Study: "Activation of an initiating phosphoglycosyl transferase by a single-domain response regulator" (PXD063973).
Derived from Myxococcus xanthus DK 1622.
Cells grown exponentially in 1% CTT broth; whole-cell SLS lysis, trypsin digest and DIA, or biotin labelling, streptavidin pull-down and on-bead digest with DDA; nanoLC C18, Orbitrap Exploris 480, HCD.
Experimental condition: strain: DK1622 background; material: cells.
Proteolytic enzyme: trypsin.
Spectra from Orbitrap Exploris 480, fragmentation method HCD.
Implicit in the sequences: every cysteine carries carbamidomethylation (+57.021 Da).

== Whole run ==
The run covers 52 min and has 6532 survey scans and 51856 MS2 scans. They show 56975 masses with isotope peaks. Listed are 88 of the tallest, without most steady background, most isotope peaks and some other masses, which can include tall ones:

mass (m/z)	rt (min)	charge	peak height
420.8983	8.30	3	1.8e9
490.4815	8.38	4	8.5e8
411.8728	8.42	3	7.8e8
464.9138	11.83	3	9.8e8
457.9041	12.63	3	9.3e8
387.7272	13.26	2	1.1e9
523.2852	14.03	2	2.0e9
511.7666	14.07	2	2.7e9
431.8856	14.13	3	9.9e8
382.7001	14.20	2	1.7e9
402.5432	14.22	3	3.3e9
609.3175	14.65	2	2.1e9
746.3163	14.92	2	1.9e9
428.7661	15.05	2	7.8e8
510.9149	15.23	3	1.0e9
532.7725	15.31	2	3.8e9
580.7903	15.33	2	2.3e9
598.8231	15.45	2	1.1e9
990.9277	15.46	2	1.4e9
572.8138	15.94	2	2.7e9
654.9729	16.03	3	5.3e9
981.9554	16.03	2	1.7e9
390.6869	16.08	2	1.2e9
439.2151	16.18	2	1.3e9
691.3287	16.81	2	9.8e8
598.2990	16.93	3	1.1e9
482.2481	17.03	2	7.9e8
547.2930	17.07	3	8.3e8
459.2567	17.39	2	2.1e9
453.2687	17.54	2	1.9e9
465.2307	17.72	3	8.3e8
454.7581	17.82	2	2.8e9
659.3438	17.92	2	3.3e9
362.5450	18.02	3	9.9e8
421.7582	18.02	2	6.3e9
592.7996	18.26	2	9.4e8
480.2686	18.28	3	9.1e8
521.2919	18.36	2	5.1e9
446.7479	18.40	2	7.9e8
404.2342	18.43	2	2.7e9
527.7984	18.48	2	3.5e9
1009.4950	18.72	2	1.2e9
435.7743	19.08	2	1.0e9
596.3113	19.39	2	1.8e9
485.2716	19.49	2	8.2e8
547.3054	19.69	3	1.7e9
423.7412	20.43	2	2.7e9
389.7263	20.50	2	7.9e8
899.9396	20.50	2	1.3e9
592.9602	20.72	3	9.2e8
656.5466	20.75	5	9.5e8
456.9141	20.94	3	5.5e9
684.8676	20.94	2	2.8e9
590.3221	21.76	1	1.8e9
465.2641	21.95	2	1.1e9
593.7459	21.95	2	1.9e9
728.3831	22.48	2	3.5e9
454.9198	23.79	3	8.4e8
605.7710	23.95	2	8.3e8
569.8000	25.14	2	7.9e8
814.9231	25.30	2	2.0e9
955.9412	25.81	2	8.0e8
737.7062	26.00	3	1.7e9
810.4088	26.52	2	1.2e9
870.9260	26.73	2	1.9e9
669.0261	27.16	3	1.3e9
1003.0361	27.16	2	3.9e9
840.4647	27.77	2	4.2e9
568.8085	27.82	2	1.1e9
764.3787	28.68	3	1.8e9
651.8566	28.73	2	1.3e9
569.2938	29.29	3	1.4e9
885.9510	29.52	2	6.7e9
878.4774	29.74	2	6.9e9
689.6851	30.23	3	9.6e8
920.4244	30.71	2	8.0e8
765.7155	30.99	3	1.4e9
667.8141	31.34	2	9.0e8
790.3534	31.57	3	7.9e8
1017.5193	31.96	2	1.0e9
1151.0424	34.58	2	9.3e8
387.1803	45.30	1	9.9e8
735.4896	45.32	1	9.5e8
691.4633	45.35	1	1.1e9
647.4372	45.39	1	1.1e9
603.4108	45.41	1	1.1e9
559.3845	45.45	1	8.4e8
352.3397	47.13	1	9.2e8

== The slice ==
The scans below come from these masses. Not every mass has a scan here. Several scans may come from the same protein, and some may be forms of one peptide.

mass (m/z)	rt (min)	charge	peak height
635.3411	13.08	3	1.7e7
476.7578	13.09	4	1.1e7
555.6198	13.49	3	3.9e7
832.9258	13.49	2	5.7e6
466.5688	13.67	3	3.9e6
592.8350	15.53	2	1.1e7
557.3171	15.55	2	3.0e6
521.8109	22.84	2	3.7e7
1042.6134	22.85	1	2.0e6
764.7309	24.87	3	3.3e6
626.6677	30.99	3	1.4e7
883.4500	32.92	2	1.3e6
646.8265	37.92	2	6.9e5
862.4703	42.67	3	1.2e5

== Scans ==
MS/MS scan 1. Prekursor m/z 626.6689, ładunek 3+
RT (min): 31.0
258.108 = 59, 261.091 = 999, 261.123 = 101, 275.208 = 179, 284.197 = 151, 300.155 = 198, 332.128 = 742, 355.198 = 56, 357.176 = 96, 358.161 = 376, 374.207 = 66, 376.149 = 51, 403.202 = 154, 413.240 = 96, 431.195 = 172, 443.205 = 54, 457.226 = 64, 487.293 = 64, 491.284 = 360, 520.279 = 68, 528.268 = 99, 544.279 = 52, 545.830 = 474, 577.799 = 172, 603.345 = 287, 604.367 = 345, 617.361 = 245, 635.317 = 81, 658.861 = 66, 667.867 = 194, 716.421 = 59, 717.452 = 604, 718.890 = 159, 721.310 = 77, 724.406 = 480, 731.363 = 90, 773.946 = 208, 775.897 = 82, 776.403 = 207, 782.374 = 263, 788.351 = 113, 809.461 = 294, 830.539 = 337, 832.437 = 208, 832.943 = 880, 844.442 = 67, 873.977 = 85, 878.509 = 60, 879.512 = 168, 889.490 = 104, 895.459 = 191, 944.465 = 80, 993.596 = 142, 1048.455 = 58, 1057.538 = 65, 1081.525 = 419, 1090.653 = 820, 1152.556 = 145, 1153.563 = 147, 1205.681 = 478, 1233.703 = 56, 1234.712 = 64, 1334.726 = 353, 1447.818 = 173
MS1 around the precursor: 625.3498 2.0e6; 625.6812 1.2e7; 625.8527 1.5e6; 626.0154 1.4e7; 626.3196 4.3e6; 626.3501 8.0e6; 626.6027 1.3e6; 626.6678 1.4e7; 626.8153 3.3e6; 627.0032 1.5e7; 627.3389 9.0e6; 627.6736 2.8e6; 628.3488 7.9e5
Top hit: MEAVLEDPYILISEKK - confident
Explained peaks: [(261.09, "b2"), (261.12, "int. PY"), (275.21, "y2"), (284.20, "int. AVL"), (300.16, "int. EAV"), (332.13, "b3"), (358.16, "int. LED"), (374.21, "int. PYI"), (376.15, "int. DPY"), (403.20, "a4"), (413.24, "int. EAVL"), (431.20, "b4"), (487.29, "int. PYIL"), (491.28, "y4"), (544.28, "b5"), (545.83, "y9^2"), (603.35, "y10^2"), (604.37, "y5"), (658.86, "y11-18^2"), (667.87, "y11^2"), (717.45, "y6"), (724.41, "y12^2"), (773.95, "y13^2"), (788.35, "b7"), (809.46, "y14^2"), (830.54, "y7"), (873.98, "y15^2"), (993.60, "y8"), (1090.65, "y9"), (1205.68, "y10"), (1334.73, "y11"), (1447.82, "y12")]

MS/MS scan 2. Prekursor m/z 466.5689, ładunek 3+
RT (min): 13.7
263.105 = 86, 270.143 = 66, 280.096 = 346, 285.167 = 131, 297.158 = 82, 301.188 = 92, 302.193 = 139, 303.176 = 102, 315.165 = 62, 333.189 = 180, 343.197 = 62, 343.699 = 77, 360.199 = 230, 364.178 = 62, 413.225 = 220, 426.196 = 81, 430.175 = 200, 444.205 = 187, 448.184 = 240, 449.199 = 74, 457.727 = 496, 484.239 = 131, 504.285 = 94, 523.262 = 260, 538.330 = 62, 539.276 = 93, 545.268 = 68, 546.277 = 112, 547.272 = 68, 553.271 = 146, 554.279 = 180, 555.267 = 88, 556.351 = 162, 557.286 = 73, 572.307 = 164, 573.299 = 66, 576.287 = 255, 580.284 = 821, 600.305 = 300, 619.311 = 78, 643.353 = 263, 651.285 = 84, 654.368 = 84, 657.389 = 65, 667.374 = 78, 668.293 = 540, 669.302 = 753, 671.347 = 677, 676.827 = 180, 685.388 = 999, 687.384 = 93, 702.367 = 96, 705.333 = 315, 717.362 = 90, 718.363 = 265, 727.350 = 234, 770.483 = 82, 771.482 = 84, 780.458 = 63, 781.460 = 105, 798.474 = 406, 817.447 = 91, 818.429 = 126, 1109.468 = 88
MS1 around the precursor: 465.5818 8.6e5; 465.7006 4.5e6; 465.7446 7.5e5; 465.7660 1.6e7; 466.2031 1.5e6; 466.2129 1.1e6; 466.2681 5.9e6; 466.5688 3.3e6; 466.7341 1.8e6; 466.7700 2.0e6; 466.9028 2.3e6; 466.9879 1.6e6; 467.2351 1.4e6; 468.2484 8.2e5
Top hit: VREGTGAFGYNAR - fairly confident
Explained peaks: [(360.20, "y3"), (364.18, "y6^2"), (523.26, "y4"), (580.28, "y5"), (600.31, "b6"), (643.35, "a7"), (671.35, "b7"), (727.35, "y6")]

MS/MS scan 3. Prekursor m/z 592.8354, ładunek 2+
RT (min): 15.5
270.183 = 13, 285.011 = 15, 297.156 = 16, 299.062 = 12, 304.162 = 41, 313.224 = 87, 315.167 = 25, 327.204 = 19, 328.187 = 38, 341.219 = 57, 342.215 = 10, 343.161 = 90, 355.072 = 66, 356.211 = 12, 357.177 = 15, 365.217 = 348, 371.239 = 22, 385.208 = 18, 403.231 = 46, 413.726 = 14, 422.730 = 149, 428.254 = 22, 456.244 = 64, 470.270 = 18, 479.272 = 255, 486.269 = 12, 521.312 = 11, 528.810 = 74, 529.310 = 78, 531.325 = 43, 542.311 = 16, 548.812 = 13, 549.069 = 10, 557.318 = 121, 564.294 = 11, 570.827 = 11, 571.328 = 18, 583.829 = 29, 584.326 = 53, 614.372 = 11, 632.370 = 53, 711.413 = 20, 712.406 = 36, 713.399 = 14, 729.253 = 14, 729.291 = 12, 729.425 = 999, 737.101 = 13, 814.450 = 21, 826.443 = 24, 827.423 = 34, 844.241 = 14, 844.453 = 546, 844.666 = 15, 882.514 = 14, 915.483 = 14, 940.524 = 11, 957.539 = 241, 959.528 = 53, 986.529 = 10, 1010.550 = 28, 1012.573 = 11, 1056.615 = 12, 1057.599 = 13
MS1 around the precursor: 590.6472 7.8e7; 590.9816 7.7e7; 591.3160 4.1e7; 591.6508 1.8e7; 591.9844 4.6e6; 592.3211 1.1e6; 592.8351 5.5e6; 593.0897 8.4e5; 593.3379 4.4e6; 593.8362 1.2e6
Top hit: AGVIDPTKVER - confident
Explained peaks: [(270.18, "int. GVI"), (304.16, "y2"), (313.22, "a4"), (327.20, "int. PTK"), (328.19, "int. VID"), (341.22, "b4"), (356.21, "y6-18^2"), (365.22, "y6^2"), (385.21, "int. GVID"), (403.23, "y3"), (413.73, "y7-18^2"), (422.73, "y7^2"), (428.25, "a5"), (456.24, "b5"), (470.27, "y8-18^2"), (479.27, "y8^2"), (528.81, "y9^2"), (529.31, "y9^2 isotope"), (531.33, "y4"), (557.32, "y10^2"), (583.83, "precursor-18^2"), (584.33, "precursor-17^2"), (632.37, "y5"), (711.41, "y6-18"), (712.41, "y6-17"), (729.43, "y6"), (826.44, "y7-18"), (827.42, "y7-17"), (844.45, "y7"), (957.54, "y8"), (1010.55, "b10"), (1056.62, "y9")]

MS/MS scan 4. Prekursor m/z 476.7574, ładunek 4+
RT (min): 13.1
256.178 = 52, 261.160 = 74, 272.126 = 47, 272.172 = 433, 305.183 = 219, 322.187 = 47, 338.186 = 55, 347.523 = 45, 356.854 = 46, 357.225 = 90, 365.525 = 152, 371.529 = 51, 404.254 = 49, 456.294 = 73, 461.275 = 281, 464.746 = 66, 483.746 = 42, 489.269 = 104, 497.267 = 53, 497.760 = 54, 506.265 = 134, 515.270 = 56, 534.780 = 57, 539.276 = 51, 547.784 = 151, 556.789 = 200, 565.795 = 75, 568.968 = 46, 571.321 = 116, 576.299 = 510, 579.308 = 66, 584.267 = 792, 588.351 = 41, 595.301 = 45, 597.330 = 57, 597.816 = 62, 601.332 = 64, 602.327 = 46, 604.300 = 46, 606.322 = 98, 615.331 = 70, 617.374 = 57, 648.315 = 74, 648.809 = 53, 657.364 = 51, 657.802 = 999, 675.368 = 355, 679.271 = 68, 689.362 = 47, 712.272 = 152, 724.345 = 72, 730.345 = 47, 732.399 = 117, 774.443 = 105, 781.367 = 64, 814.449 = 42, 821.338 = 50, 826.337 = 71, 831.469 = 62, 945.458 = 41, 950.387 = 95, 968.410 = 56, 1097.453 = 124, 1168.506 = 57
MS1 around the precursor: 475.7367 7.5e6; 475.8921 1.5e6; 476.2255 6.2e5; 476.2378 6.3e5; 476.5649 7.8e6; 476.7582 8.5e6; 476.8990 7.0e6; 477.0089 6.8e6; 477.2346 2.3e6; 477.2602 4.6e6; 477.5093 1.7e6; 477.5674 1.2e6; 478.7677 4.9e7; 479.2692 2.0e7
Top hit: RVTVDKDNTTVVDGVGTK - confident
Explained peaks: [(256.18, "b2"), (272.13, "int. VDG"), (305.18, "y3"), (338.19, "y7^2"), (357.23, "b3"), (404.25, "y4"), (456.29, "b4"), (461.28, "y5"), (464.75, "b8^2"), (506.27, "b9-18^2"), (515.27, "b9^2"), (556.79, "b10-18^2"), (565.80, "b10^2"), (571.32, "b5"), (576.30, "y6"), (606.32, "b11-18^2"), (615.33, "b11^2"), (657.36, "y7-18"), (675.37, "y7"), (774.44, "y8"), (814.45, "b7")]

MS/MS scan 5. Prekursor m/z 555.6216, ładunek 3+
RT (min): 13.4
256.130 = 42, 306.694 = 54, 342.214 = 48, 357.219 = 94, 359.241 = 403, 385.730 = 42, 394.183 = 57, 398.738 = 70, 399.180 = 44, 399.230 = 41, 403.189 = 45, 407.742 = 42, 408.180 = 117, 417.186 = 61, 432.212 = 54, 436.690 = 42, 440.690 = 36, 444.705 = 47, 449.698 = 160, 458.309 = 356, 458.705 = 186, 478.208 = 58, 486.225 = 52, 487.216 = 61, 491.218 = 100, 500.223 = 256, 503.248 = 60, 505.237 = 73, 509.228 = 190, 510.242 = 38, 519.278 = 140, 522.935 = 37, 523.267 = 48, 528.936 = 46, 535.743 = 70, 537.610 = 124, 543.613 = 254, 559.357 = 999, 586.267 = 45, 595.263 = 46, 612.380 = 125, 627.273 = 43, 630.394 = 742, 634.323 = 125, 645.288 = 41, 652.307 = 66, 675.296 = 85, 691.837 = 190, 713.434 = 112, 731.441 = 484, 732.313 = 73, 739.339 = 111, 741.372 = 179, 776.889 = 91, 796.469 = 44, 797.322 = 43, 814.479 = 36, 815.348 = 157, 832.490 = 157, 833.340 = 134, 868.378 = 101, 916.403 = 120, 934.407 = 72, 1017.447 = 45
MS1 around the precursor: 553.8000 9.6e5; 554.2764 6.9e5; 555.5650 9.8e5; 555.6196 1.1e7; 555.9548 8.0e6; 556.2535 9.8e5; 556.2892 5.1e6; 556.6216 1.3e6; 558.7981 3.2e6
Top hit: TSDKAGDGTTTATVLAR - confident
Explained peaks: [(306.69, "y6-18^2"), (342.21, "y3-17"), (357.22, "y7-18^2"), (359.24, "y3"), (407.74, "y8-18^2"), (408.18, "b9-18^2"), (417.19, "b9^2"), (432.21, "b4"), (458.31, "y4"), (458.71, "b10-18^2"), (486.23, "b5-17"), (503.25, "b5"), (509.23, "b11-18^2"), (559.36, "y5"), (612.38, "y6-18"), (630.39, "y6"), (675.30, "b7"), (713.43, "y7-18"), (731.44, "y7"), (732.31, "b8"), (814.48, "y8-18"), (815.35, "b9-18"), (832.49, "y8"), (916.40, "b10-18"), (934.41, "b10"), (1017.45, "b11-18")]

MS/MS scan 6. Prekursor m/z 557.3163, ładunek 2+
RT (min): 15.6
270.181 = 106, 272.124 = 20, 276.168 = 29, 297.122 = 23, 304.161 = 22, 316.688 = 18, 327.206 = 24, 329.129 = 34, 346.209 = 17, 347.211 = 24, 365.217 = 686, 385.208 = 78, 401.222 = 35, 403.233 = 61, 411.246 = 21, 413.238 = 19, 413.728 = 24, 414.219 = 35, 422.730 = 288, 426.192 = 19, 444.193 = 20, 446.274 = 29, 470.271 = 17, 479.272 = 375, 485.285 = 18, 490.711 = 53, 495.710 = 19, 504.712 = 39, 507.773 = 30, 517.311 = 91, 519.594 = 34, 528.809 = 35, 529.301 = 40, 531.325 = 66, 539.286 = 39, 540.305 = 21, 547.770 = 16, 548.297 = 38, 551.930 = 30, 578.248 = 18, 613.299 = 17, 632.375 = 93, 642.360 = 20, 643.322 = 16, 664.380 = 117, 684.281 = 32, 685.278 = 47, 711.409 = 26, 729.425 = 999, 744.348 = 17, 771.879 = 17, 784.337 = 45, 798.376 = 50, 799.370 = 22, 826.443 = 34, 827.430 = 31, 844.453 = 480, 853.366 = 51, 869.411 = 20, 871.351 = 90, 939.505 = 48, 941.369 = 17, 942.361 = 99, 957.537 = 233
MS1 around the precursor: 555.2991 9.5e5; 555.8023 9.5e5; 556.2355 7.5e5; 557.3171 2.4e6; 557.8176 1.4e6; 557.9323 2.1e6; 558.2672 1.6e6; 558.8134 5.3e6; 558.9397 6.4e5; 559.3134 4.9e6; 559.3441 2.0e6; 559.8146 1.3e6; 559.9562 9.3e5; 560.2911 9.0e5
Compared with scan 3, the neutral mass is about 71.04 Da lighter. The two peak together, so the shorter may have broken off the longer in the ion source. Recurring here: scan 3's y5, y6, y6^2, y7, y7^2, y8, y8^2 and y9^2. Moved by the same mass: that scan's b4 to 270.18 (b3 here), b5 to 385.21 (b4 here).
Top hit: GVIDPTKVER - confident
Explained peaks: [(270.18, "b3"), (304.16, "y2"), (316.69, "y5^2"), (365.22, "y6^2"), (385.21, "b4"), (403.23, "y3"), (413.73, "y7-18^2"), (414.22, "y7-17^2"), (422.73, "y7^2"), (470.27, "y8-18^2"), (479.27, "y8^2"), (528.81, "y9^2"), (531.33, "y4"), (632.38, "y5"), (711.41, "b7"), (729.43, "y6"), (826.44, "y7-18"), (827.43, "y7-17"), (844.45, "y7"), (957.54, "y8")]

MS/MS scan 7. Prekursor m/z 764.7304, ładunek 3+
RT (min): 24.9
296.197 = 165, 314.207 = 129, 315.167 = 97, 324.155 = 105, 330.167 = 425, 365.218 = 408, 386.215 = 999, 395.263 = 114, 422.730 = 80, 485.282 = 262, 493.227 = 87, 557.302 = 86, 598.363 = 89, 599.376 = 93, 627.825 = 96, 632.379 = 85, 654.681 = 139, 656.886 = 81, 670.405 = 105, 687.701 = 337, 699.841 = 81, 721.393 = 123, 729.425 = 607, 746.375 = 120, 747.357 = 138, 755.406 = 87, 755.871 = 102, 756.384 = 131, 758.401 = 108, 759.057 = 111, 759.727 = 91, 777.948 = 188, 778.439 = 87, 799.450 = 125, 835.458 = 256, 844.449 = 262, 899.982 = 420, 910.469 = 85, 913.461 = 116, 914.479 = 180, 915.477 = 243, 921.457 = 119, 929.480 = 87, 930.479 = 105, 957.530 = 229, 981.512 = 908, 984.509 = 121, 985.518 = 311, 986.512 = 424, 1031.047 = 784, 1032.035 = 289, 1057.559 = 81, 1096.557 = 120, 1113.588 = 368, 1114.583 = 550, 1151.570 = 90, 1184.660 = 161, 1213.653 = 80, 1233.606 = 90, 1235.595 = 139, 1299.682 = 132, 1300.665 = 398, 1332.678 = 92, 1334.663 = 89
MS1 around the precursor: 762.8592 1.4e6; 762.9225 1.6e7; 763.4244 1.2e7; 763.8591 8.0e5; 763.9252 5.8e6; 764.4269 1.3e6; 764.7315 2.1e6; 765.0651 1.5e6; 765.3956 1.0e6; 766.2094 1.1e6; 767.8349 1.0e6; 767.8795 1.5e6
Top hit: TEVYEDLEKAGVIDPTKVER at M+1 - confident
Explained peaks: [(330.17, "b3"), (365.22, "y6^2"), (422.73, "y7^2"), (493.23, "b4"), (632.38, "y5"), (654.68, "y17^3"), (656.89, "y12^2"), (687.70, "y18^3"), (721.39, "y13^2"), (729.43, "y6"), (758.40, "precursor-18^3"), (777.95, "y14^2"), (835.46, "y15^2"), (844.45, "y7"), (899.98, "y16^2"), (957.53, "y8"), (981.51, "y17^2"), (985.52, "b18-18^2"), (1031.05, "y18^2"), (1184.66, "y11"), (1235.60, "b11"), (1334.66, "b12")]

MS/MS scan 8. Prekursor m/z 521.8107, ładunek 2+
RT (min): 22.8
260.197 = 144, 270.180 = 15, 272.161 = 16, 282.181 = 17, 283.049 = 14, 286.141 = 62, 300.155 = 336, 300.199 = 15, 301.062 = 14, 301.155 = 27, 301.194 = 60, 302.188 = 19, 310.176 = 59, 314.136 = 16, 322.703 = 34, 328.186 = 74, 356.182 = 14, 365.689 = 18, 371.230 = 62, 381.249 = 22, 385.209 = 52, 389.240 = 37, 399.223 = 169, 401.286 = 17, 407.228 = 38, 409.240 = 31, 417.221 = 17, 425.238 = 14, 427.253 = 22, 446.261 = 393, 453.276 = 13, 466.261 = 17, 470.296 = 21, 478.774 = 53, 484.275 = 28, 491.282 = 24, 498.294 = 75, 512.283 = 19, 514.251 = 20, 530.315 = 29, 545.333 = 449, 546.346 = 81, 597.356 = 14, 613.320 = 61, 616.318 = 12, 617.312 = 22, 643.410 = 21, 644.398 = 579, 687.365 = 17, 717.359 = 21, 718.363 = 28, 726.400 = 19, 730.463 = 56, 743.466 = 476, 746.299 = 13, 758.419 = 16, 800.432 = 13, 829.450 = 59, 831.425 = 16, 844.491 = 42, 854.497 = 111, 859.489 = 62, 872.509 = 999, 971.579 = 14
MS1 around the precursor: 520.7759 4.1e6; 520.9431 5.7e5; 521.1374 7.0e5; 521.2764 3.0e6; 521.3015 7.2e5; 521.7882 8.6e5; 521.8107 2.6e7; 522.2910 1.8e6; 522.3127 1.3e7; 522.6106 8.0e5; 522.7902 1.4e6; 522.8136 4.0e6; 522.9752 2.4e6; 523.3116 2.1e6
Top hit: AVEVVVGELK - confident
Explained peaks: [(260.20, "y2"), (272.16, "a3"), (286.14, "int. VGE"), (300.16, "b3"), (310.18, "int. VEV-18"), (322.70, "y6^2"), (328.19, "int. VEV"), (371.23, "y3-18"), (385.21, "int. VVGE"), (389.24, "y3"), (399.22, "b4"), (427.25, "int. VEVV"), (446.26, "y4"), (470.30, "a5"), (498.29, "b5"), (545.33, "y5"), (597.36, "b6"), (644.40, "y6"), (743.47, "y7"), (854.50, "y8-18"), (872.51, "y8"), (971.58, "y9")]
Likely interfering peptide: SPESLELIR (2+), giving b3 314.14, y3 401.29, b5 514.25, y5 643.41, y7 859.49

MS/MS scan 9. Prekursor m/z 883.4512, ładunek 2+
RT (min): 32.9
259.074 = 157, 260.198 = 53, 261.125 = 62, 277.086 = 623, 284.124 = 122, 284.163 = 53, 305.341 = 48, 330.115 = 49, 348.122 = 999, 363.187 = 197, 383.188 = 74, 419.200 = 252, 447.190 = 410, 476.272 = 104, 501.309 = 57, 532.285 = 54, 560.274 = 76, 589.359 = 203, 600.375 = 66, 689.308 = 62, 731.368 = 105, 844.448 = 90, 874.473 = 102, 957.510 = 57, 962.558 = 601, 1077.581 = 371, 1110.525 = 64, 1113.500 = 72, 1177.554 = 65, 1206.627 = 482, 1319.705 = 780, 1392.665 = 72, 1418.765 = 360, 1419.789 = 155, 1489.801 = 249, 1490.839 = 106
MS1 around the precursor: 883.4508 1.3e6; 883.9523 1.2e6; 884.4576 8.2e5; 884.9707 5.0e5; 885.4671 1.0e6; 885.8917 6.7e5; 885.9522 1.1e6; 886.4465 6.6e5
Top hit: M(+15.99)EAVLEDPYILISEK - confident
Explained peaks: [(259.07, "b2-18"), (261.13, "int. PY"), (277.09, "b2"), (284.12, "b3-64"), (330.12, "b3-18"), (348.12, "b3"), (363.19, "y3"), (447.19, "b4"), (476.27, "y4"), (560.27, "b5"), (589.36, "y5"), (600.38, "int. PYILI"), (689.31, "b6"), (962.56, "y8"), (1077.58, "y9"), (1177.55, "b10"), (1206.63, "y10"), (1319.71, "y11"), (1418.77, "y12"), (1489.80, "y13")]

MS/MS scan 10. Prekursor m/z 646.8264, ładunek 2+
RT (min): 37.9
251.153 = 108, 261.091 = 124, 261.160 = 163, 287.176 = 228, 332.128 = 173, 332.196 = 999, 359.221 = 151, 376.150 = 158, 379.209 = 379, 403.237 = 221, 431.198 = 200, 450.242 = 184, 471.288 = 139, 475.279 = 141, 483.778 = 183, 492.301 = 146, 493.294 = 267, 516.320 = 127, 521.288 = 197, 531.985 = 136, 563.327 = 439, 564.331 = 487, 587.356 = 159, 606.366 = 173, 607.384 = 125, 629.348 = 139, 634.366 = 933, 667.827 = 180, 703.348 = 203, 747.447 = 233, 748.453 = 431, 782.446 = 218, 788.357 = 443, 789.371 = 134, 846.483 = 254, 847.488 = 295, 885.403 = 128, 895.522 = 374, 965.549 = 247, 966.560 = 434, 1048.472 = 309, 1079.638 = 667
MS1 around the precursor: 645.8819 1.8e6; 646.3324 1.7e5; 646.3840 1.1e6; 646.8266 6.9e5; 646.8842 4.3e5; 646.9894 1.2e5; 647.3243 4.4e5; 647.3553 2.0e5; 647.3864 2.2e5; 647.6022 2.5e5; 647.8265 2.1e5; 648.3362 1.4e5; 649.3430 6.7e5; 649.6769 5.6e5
Against scan 1, the neutral mass is about 585.35 Da lighter. Shared peaks include scan 1's b2, b3, b4 and b7.
Top hit: MEAVLEDPYIL - leaning
Explained peaks: [(261.09, "b2"), (332.13, "b3"), (431.20, "b4"), (788.36, "b7"), (885.40, "b8"), (1048.47, "b9")]

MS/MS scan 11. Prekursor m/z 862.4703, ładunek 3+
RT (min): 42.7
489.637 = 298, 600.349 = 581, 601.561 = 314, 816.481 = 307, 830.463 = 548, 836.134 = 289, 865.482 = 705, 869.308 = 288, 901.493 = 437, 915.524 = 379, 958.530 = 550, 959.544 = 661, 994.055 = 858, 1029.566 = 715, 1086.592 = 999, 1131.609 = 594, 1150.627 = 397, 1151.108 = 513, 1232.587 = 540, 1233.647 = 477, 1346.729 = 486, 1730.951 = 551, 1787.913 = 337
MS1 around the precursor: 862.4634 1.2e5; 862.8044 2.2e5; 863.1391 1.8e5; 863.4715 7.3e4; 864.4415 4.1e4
Top hit: TALQNAASVASLLLTTEAMVAERPK - fairly confident
Explained peaks: [(600.35, "y5"), (830.46, "y7"), (865.48, "y16^2"), (901.49, "y8"), (958.53, "y18^2"), (994.06, "y19^2"), (1029.57, "y20^2"), (1086.59, "y21^2"), (1150.63, "y22^2")]

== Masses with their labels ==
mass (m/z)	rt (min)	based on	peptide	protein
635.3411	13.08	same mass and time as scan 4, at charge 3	RVTVDKDNTTVVDGVGTK	groEL1
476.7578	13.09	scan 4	RVTVDKDNTTVVDGVGTK	groEL1
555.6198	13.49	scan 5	TSDKAGDGTTTATVLAR	groEL1
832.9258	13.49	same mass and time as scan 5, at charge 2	TSDKAGDGTTTATVLAR	groEL1
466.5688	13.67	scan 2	VREGTGAFGYNAR	groEL1
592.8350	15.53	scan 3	AGVIDPTKVER	groEL1
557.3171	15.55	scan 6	GVIDPTKVER	groEL1
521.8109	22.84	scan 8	AVEVVVGELK	groEL1
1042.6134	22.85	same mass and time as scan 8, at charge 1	AVEVVVGELK	groEL1
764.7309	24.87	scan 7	TEVYEDLEKAGVIDPTKVER at M+1	groEL1
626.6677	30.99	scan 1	MEAVLEDPYILISEKK	groEL1
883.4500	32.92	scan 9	M(+15.99)EAVLEDPYILISEK	groEL1
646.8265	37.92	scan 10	MEAVLEDPYIL (uncertain)	groEL1, if the peptide is right
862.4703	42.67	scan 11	TALQNAASVASLLLTTEAMVAERPK	groEL1

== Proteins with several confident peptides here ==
- Scans 1, 2, 3, 4, 5, 6, 7, 8, 9 and 11: 10 peptides of Chaperonin GroEL 1 (groEL1, Q1D3Y5). These scans cover residues 81-97, 123-132, 211-226, 322-339 and 468-525 of its 547 residues. Scan 10 may belong here too.